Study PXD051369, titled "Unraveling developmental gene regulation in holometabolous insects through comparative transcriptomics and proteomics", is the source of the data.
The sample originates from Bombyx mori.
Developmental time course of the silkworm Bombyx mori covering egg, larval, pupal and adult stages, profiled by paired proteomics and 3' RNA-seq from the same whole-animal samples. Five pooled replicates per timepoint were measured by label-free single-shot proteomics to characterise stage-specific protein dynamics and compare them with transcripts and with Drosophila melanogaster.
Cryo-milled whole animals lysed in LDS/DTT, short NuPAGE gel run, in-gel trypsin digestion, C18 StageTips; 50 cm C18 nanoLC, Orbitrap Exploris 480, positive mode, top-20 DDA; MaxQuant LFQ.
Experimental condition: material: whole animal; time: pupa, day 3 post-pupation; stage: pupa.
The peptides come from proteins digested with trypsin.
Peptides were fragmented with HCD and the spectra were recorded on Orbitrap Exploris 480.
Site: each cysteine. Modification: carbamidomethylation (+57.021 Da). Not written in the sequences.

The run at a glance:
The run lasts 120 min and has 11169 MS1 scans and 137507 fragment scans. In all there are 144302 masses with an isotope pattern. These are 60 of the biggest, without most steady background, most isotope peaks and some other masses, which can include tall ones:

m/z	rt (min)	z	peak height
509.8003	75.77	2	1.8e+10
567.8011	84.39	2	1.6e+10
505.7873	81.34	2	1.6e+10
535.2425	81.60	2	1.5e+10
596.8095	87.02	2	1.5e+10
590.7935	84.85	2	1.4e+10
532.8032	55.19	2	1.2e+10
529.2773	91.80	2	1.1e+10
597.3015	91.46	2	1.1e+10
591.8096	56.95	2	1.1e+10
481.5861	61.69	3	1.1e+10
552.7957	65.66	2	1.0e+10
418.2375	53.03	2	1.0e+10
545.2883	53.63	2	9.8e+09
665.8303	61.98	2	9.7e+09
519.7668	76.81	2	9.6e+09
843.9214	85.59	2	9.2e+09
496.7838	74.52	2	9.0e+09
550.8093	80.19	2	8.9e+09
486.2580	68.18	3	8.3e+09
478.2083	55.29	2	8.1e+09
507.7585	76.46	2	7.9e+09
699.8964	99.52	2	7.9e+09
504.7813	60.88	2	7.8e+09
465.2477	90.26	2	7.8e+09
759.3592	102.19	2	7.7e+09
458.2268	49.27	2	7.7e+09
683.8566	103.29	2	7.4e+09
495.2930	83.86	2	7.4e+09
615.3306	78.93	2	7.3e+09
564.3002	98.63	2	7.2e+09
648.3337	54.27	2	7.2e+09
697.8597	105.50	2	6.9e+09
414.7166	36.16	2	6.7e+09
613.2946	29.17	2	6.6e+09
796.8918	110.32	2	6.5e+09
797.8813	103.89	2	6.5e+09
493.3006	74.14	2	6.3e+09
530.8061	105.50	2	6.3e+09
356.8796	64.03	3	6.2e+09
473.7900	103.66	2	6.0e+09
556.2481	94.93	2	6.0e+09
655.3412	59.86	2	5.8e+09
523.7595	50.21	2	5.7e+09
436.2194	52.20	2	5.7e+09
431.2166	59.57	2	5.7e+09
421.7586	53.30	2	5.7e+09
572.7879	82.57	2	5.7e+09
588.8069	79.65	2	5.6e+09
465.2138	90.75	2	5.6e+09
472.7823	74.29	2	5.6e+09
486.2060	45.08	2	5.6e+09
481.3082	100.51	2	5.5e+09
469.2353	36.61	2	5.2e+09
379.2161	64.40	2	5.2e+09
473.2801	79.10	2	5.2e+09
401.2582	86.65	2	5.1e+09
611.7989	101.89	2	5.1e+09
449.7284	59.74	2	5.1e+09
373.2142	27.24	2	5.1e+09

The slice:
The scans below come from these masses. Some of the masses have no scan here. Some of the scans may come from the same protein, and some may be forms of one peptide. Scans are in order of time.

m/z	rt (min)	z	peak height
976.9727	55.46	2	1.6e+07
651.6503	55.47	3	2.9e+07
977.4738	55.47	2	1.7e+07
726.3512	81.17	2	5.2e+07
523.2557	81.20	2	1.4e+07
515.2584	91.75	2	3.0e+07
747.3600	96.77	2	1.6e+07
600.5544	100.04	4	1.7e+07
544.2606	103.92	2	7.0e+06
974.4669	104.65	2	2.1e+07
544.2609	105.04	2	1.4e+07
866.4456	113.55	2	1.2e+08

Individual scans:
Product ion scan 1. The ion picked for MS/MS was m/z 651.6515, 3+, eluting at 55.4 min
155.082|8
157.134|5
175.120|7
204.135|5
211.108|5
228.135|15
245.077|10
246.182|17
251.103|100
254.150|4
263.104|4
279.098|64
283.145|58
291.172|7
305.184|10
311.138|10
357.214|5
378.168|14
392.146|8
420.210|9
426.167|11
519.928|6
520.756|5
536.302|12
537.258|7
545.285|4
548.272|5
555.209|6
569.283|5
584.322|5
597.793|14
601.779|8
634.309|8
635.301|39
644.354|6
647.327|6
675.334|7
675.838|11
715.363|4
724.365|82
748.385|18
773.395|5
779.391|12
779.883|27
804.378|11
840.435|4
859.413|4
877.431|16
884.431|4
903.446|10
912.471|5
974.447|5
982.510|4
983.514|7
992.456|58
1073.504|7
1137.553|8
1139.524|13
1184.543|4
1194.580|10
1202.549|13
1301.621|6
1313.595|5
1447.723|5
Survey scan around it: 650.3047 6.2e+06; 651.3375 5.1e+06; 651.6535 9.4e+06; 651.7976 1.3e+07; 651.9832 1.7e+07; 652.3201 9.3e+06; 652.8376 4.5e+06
Peptide call: DYVQPGVGPHVEGQDEVK
Est. probability: 0.99
Fragment assignments: {"155.082": "int PG", "228.135": "int VQ", "245.077": "int DE", "246.182": "y2", "251.103": "a2", "254.150": "int PGV", "279.098": "b2", "357.214": "y3-H2O", "378.168": "b3", "520.756": "y9²⁺", "545.285": "int PGVGPH", "569.283": "y10²⁺", "597.793": "y11²⁺", "647.327": "y12²⁺", "675.334": "y6", "675.838": "y13²⁺", "715.363": "y14-H2O²⁺", "724.365": "y14²⁺", "779.391": "y15-H2O²⁺", "779.883": "y15-NH3²⁺", "804.378": "y7", "903.446": "y8", "1137.553": "y10", "1194.580": "y11", "1447.723": "y14"}
Probable second peptide in the scan: YFDEISQDTGK, 2+, precursor 651.80. Ions: y2 204.135, y3 305.184, b2 311.138, y4 420.210, b3 426.167, y5 548.272, b4 555.209, y6 635.301, y7 748.385, y8 877.431, y9 992.456, y10 1139.524

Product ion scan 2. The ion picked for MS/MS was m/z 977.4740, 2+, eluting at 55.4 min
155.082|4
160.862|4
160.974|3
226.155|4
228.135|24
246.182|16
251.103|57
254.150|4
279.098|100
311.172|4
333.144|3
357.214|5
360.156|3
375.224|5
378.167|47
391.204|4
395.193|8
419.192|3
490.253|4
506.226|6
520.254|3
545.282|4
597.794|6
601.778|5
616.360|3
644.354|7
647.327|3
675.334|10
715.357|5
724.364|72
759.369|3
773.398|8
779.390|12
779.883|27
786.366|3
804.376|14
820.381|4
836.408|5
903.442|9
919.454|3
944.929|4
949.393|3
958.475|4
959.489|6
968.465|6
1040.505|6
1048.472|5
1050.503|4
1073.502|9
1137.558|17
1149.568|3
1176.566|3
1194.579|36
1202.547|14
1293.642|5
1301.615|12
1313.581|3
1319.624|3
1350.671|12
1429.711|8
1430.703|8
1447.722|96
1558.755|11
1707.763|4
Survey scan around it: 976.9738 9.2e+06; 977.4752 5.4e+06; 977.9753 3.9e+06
Peptide call: DYVQPGVGPHVEGQDEVK selected as M+1
Est. probability: 0.99
Fragment assignments: {"155.082": "int PG", "228.135": "int VQ", "246.182": "y2", "251.103": "a2", "254.150": "int PGV", "279.098": "b2", "311.172": "int PGVG", "357.214": "y3-H2O", "360.156": "b3-H2O", "375.224": "y3", "378.167": "b3", "490.253": "y4", "506.226": "b4", "520.254": "int PHVEG", "545.282": "int PGVGPH", "597.794": "y11²⁺", "647.327": "y12²⁺", "675.334": "y6", "715.357": "y14-H2O²⁺", "724.364": "y14²⁺", "759.369": "b7", "779.390": "y15-H2O²⁺", "779.883": "y15-NH3²⁺", "786.366": "y7-H2O", "804.376": "y7", "903.442": "y8", "919.454": "y17²⁺", "968.465": "parent-NH3²⁺", "1040.505": "y9", "1050.503": "b10", "1137.558": "y10", "1149.568": "b11", "1176.566": "y11-H2O", "1194.579": "y11", "1293.642": "y12", "1350.671": "y13", "1429.711": "y14-H2O", "1430.703": "y14-NH3", "1447.722": "y14", "1558.755": "y15-NH3", "1707.763": "b16"}

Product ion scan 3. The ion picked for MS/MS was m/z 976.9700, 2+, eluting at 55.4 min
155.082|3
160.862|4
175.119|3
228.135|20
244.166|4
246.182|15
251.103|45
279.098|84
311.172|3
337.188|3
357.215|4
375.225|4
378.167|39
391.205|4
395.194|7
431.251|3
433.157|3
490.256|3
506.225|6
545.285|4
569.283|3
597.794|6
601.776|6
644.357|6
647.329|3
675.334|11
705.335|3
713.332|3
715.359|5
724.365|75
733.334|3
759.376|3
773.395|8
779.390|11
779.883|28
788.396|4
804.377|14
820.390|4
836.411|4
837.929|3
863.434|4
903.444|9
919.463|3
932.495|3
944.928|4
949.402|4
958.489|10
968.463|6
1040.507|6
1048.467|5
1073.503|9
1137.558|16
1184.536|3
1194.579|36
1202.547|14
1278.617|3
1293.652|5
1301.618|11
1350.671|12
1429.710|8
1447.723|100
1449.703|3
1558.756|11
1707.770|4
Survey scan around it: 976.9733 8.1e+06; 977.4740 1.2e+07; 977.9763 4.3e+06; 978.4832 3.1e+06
The same neutral mass as scan 1, at another charge and at about the same time. Recurring here: that scan's y8, y10, y10²⁺, y11, y11²⁺, y12²⁺, y14 and y14²⁺.
Peptide call: DYVQPGVGPHVEGQDEVK
Est. probability: 0.99
Fragment assignments: {"155.082": "int PG", "228.135": "int VQ", "246.182": "y2", "251.103": "a2", "279.098": "b2", "311.172": "int PGVG", "357.215": "y3-H2O", "375.225": "y3", "378.167": "b3", "490.256": "y4", "506.225": "b4", "545.285": "int PGVGPH", "569.283": "y10²⁺", "597.794": "y11²⁺", "647.329": "y12²⁺", "675.334": "y6", "715.359": "y14-H2O²⁺", "724.365": "y14²⁺", "759.376": "b7", "779.390": "y15-H2O²⁺", "779.883": "y15-NH3²⁺", "788.396": "y15²⁺", "804.377": "y7", "837.929": "y16²⁺", "903.444": "y8", "919.463": "y17²⁺", "968.463": "parent-NH3²⁺", "1040.507": "y9", "1137.558": "y10", "1194.579": "y11", "1278.617": "b12", "1293.652": "y12", "1350.671": "y13", "1429.710": "y14-H2O", "1447.723": "y14", "1558.756": "y15-NH3", "1707.770": "b16"}

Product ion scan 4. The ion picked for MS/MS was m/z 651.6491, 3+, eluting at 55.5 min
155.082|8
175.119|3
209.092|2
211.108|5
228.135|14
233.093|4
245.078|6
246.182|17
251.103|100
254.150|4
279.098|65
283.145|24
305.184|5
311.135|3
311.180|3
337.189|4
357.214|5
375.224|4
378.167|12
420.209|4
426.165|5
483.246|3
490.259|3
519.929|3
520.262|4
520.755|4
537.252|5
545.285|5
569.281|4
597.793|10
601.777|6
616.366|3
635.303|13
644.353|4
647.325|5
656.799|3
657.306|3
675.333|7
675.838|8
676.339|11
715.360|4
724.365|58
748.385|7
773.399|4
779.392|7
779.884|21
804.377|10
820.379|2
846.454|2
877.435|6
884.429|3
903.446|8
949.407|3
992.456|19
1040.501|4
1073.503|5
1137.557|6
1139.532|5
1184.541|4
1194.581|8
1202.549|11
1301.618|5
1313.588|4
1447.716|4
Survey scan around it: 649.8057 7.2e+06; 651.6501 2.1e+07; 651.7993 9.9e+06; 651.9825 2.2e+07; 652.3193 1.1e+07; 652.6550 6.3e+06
The same neutral mass as scan 3, at another charge and at about the same time. The peaks in common include scan 3's y9, y10, y10²⁺, y11, y11²⁺, y12²⁺, y14 and y14²⁺.
Peptide call: DYVQPGVGPHVEGQDEVK
Est. probability: 0.99
Fragment assignments: {"155.082": "int PG", "228.135": "int VQ", "245.078": "int DE", "246.182": "y2", "251.103": "a2", "254.150": "int PGV", "279.098": "b2", "357.214": "y3-H2O", "375.224": "y3", "378.167": "b3", "520.755": "y9²⁺", "545.285": "int PGVGPH", "569.281": "y10²⁺", "597.793": "y11²⁺", "647.325": "y12²⁺", "675.333": "y6", "675.838": "y13²⁺", "676.339": "y13²⁺ M+1", "715.360": "y14-H2O²⁺", "724.365": "y14²⁺", "779.392": "y15-H2O²⁺", "779.884": "y15-NH3²⁺", "804.377": "y7", "903.446": "y8", "1040.501": "y9", "1137.557": "y10", "1194.581": "y11", "1447.716": "y14"}
Probable second peptide in the scan: YFDEISQDTGK, 2+, precursor 651.80. Ions: y3 305.184, y4 420.209, b3 426.165, y6 635.303, y7 748.385, y9 992.456, y10 1139.532

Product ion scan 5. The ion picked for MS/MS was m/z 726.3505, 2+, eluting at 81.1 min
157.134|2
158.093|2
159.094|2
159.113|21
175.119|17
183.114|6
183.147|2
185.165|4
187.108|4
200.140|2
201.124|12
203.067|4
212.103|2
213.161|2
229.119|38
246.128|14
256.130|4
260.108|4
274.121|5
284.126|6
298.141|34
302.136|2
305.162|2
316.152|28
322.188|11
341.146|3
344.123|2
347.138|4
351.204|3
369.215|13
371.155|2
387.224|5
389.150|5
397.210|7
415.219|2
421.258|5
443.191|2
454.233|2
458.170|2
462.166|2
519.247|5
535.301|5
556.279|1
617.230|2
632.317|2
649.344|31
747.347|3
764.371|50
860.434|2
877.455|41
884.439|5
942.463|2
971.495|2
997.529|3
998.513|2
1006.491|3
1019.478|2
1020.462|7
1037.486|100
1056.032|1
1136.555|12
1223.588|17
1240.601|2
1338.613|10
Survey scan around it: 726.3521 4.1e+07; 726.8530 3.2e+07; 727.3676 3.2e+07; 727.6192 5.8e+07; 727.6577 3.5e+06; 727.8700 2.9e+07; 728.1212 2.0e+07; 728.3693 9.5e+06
Peptide call: LDSVCIDNNVFR
Est. probability: 0.99
Fragment assignments: {"158.093": "y1-NH3", "159.113": "int SV-CO", "175.119": "y1", "187.108": "int SV", "201.124": "a2", "203.067": "int DS", "229.119": "b2", "246.128": "int CI-CO", "260.108": "int VC", "274.121": "int CI", "284.126": "int DSV-H2O", "298.141": "b3-H2O", "302.136": "int DSV", "305.162": "y2-NH3", "316.152": "b3", "322.188": "y2", "344.123": "int DNN", "347.138": "int SVC", "387.224": "a4", "389.150": "int CID", "397.210": "b4-H2O", "415.219": "b4", "421.258": "y3", "443.191": "int DNNV", "462.166": "int DSVC", "519.247": "y8²⁺", "535.301": "y4", "632.317": "y5-NH3", "649.344": "y5", "747.347": "y6-NH3", "764.371": "y6", "860.434": "y7-NH3", "877.455": "y7", "1019.478": "y8-H2O", "1020.462": "y8-NH3", "1037.486": "y8", "1136.555": "y9", "1223.588": "y10", "1338.613": "y11"}

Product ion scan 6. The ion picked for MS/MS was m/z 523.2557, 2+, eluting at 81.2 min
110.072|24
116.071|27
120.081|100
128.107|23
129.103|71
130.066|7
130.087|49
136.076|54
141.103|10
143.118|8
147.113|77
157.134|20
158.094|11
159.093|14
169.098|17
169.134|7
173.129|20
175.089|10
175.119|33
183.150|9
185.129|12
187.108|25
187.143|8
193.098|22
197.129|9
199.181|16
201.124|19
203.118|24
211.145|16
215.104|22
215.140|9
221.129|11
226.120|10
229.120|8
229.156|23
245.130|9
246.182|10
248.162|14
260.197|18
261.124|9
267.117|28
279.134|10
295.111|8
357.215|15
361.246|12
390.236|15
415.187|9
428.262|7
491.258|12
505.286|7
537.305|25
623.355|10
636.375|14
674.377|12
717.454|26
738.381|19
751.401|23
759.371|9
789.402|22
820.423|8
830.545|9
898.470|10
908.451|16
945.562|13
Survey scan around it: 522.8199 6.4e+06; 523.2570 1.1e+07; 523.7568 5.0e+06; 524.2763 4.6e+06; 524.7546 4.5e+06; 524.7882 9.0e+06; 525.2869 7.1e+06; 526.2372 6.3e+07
Peptide call: M(+15.99)FDVFGSVK
Est. probability: 0.99
Fragment assignments: {"120.081": "Imm-F", "129.103": "y1-H2O", "130.087": "y1-NH3", "147.113": "y1", "187.108": "y4-NH3²⁺", "229.156": "y2-NH3", "246.182": "y2", "267.117": "a2", "295.111": "b2", "390.236": "y4", "491.258": "parent-CH4SO²⁺", "537.305": "y5", "636.375": "y6", "751.401": "y7", "898.470": "y8"}

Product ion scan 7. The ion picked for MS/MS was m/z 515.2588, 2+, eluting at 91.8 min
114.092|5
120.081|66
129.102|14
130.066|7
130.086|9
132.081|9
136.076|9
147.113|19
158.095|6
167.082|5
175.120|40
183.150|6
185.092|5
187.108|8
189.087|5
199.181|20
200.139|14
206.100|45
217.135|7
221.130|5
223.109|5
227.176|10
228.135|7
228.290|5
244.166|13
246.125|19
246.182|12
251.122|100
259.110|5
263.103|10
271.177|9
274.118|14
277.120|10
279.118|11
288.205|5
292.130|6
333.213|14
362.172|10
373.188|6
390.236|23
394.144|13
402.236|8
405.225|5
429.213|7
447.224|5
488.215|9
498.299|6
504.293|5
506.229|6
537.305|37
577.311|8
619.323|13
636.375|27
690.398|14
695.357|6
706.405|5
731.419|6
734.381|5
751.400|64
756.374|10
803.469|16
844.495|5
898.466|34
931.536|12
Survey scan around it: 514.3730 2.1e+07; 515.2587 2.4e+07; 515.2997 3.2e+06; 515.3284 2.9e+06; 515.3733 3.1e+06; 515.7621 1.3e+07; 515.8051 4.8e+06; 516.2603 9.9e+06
Compared with scan 6, the neutral mass is about 15.99 Da lighter. Recurring here: scan 6's y1, y2, y4, y5, y6, y7 and y8. Moved by the same mass: scan 6's b2 to 279.118.
Peptide call: MFDVFGSVK
Est. probability: 0.99
Fragment assignments: {"120.081": "Imm-F", "129.102": "y1-H2O", "130.086": "y1-NH3", "147.113": "y1", "187.108": "y4-NH3²⁺", "246.182": "y2", "251.122": "a2", "263.103": "int FD", "274.118": "int FGS-H2O", "279.118": "b2", "292.130": "int FGS", "333.213": "y3", "362.172": "int FDV", "390.236": "y4", "394.144": "b3", "537.305": "y5", "636.375": "y6", "734.381": "y7-NH3", "751.400": "y7", "898.466": "y8"}

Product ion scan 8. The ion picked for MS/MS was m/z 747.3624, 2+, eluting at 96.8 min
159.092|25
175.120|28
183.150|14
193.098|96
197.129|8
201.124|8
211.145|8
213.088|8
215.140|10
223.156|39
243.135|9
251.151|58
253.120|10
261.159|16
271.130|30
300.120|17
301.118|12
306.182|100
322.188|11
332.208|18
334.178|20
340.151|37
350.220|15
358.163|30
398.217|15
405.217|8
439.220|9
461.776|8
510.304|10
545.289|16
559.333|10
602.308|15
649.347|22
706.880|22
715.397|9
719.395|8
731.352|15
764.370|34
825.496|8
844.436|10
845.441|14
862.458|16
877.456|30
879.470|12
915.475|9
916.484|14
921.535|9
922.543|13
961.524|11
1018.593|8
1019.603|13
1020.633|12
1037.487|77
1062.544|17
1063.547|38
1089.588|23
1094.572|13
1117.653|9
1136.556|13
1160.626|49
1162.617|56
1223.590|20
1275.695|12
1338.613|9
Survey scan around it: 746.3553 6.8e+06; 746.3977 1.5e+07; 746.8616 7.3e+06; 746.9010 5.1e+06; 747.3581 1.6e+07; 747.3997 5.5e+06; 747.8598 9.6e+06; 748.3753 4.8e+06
Against scan 5, this peptide measures about 42.02 Da heavier. Recurring here: that scan's y2, y5, y6, y7, y8, y9, y10 and y11.
Peptide call: (+42.01)-LDSVCIDNNVFR
Est. probability: 0.85
Fragment assignments: {"175.120": "y1", "243.135": "a2", "253.120": "b2-H2O", "271.130": "b2", "322.188": "y2", "340.151": "b3-H2O", "358.163": "b3", "439.220": "b4-H2O", "649.347": "y5", "764.370": "y6", "877.456": "y7", "1037.487": "y8", "1136.556": "y9", "1223.590": "y10", "1338.613": "y11"}

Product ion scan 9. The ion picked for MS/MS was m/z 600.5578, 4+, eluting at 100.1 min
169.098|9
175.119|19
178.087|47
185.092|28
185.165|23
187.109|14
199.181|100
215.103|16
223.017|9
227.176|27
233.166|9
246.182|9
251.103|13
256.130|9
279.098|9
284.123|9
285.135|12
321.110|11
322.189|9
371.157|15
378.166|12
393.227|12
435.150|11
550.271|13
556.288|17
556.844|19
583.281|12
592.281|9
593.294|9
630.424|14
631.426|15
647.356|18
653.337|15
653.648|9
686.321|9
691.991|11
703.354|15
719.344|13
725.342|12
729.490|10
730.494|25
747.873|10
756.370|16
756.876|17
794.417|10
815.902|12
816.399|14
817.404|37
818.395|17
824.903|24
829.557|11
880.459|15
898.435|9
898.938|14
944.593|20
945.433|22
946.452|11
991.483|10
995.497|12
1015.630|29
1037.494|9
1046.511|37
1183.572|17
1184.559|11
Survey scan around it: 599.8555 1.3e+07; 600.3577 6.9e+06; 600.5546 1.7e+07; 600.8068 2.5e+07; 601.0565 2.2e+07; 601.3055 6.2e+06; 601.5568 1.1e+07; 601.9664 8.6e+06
Peptide call: LLVDYFHTNLHTQNFYAFR
Est. probability: 0.90
Fragment assignments: {"175.119": "y1", "187.109": "int VD-CO", "199.181": "a2", "215.103": "int VD", "227.176": "b2", "251.103": "int DY-CO", "279.098": "int DY", "285.135": "int FH", "322.189": "y2", "378.166": "int VDY", "393.227": "y3", "550.271": "y13³⁺", "556.288": "y4", "583.281": "y9-H2O²⁺", "592.281": "y9²⁺", "653.648": "y15³⁺", "686.321": "y5-NH3", "691.991": "y16³⁺", "703.354": "y5", "747.873": "y12-NH3²⁺", "756.370": "y12²⁺", "756.876": "y12²⁺ M+1", "815.902": "y13-H2O²⁺", "816.399": "y13-NH3²⁺", "817.404": "y6", "824.903": "y13²⁺", "898.435": "y14²⁺", "898.938": "y14²⁺ M+1", "995.497": "b16-NH3²⁺", "1037.494": "y16²⁺", "1046.511": "y8", "1183.572": "y9"}

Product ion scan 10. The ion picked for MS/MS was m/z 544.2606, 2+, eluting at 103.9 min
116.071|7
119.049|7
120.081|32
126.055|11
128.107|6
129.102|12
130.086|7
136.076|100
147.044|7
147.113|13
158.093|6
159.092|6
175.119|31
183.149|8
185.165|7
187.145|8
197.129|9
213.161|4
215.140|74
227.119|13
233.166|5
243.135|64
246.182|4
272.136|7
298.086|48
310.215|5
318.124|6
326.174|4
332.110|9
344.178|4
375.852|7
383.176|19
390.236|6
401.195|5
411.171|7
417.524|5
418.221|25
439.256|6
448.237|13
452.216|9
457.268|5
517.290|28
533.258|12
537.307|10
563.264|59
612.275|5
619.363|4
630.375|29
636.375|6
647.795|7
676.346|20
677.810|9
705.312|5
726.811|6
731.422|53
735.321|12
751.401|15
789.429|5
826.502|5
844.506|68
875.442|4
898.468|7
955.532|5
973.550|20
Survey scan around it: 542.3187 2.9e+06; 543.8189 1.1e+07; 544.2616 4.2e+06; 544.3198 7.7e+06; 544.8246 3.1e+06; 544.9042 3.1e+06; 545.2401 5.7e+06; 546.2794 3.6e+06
Relative to scan 6, this peptide measures about 42.01 Da heavier. Shared peaks include that scan's y1, y2, y4, y5, y6, y7 and y8.
Peptide call: (+42.01)-M(+15.99)FDVFGSVK
Est. probability: 0.90
Fragment assignments: {"120.081": "Imm-F", "129.102": "y1-H2O", "130.086": "y1-NH3", "147.113": "y1", "246.182": "y2", "390.236": "y4", "537.307": "y5", "636.375": "y6", "751.401": "y7", "898.468": "y8"}
Probable second peptide in the scan: LELTLVGWR, 2+, precursor 543.82. Ions: y1 175.119, b2 243.135, y3 418.221, b4 457.268, y4 517.290, y5 630.375, y6 731.422, y7 844.506, y8 973.550

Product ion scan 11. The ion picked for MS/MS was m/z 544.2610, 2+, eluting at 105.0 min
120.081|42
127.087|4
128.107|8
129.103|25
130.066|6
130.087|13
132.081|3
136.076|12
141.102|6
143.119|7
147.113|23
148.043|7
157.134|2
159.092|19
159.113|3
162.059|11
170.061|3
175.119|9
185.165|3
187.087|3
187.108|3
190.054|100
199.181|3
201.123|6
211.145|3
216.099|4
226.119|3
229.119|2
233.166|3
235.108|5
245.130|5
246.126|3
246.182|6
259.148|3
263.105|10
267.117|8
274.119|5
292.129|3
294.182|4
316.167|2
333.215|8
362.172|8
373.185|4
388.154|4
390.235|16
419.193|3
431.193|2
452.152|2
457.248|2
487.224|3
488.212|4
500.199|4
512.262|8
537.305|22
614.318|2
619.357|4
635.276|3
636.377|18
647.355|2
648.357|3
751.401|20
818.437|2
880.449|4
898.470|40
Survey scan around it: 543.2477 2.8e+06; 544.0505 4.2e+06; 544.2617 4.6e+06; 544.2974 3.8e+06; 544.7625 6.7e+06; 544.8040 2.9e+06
Same precursor as scan 10. Shared peaks include that scan's y1, y2, y4, y5, y6, y7 and y8.
Peptide call: (+42.01)-M(+15.99)FDVFGSVK
Est. probability: 0.99
Fragment assignments: {"120.081": "Imm-F", "129.103": "y1-H2O", "130.087": "y1-NH3", "147.113": "y1", "162.059": "a1", "187.108": "y4-NH3²⁺", "190.054": "b1", "235.108": "int FD-CO", "246.182": "y2", "263.105": "int FD", "274.119": "int FGS-H2O", "292.129": "int FGS", "333.215": "y3", "362.172": "int FDV", "388.154": "b3-CH4SO", "390.235": "y4", "419.193": "int DVFG", "452.152": "b3", "487.224": "b4-CH4SO", "512.262": "parent-CH4SO²⁺", "537.305": "y5", "636.377": "y6", "751.401": "y7", "898.470": "y8"}

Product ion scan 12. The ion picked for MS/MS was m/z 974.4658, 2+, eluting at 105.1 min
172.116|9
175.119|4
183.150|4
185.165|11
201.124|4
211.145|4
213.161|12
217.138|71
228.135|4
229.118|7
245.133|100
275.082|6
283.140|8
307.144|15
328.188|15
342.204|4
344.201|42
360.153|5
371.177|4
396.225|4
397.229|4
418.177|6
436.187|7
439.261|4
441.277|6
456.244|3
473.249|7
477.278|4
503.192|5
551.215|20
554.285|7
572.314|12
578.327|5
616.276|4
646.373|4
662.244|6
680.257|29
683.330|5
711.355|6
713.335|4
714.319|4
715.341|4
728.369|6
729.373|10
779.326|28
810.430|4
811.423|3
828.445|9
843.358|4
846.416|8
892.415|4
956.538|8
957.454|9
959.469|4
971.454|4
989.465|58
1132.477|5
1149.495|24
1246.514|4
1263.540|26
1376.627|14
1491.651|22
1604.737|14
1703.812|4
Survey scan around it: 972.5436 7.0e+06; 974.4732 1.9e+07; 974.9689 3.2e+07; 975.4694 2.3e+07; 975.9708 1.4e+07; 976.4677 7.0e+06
Peptide call: MLVLDLNCPIVEDECK
Est. probability: 0.99
Fragment assignments: {"183.150": "int PI-CO", "185.165": "int LV-CO", "201.124": "int LD-CO", "211.145": "int PI", "213.161": "int LV", "217.138": "a2", "228.135": "int LN", "229.118": "int LD", "245.133": "b2", "275.082": "int NC", "307.144": "y2", "328.188": "int VLD", "342.204": "int LDL", "344.201": "b3", "371.177": "int CPI", "418.177": "y3-H2O", "436.187": "y3", "456.244": "int LDLN", "503.192": "int DLNC", "551.215": "y4", "554.285": "int PIVED", "572.314": "b5", "662.244": "y5-H2O", "680.257": "y5", "683.330": "int PIVEDE", "779.326": "y6", "892.415": "y7", "959.469": "b8", "971.454": "y8-H2O", "989.465": "y8", "1132.477": "y9-NH3", "1149.495": "y9", "1246.514": "y10-NH3", "1263.540": "y10", "1376.627": "y11", "1491.651": "y12", "1604.737": "y13", "1703.812": "y14"}

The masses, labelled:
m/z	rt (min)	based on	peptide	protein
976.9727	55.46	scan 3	DYVQPGVGPHVEGQDEVK	Innexin (Q6SA04)
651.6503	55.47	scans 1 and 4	DYVQPGVGPHVEGQDEVK	Innexin (Q6SA04)
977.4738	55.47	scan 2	DYVQPGVGPHVEGQDEVK selected as M+1	Innexin (Q6SA04)
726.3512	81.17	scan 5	LDSVCIDNNVFR	Innexin (Q6SA04)
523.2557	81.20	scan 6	M(+15.99)FDVFGSVK	Innexin (Q6SA04)
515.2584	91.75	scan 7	MFDVFGSVK	Innexin (Q6SA04)
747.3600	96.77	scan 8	(+42.01)-LDSVCIDNNVFR	Innexin (Q6SA04)
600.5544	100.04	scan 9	LLVDYFHTNLHTQNFYAFR	Innexin (Q6SA04)
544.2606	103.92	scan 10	(+42.01)-M(+15.99)FDVFGSVK	Innexin (Q6SA04)
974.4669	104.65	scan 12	MLVLDLNCPIVEDECK	Innexin (Q6SA04)
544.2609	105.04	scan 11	(+42.01)-M(+15.99)FDVFGSVK	Innexin (Q6SA04)
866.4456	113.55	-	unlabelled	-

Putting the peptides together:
- Scans 1, 2, 3, 4, 5, 6, 7, 8, 9, 10, 11 and 12: 5 peptides of Innexin (692687, Q6SA04). These scans cover residues 1-9, 14-25, 87-104, 140-155 and 161-179 of its 359 residues.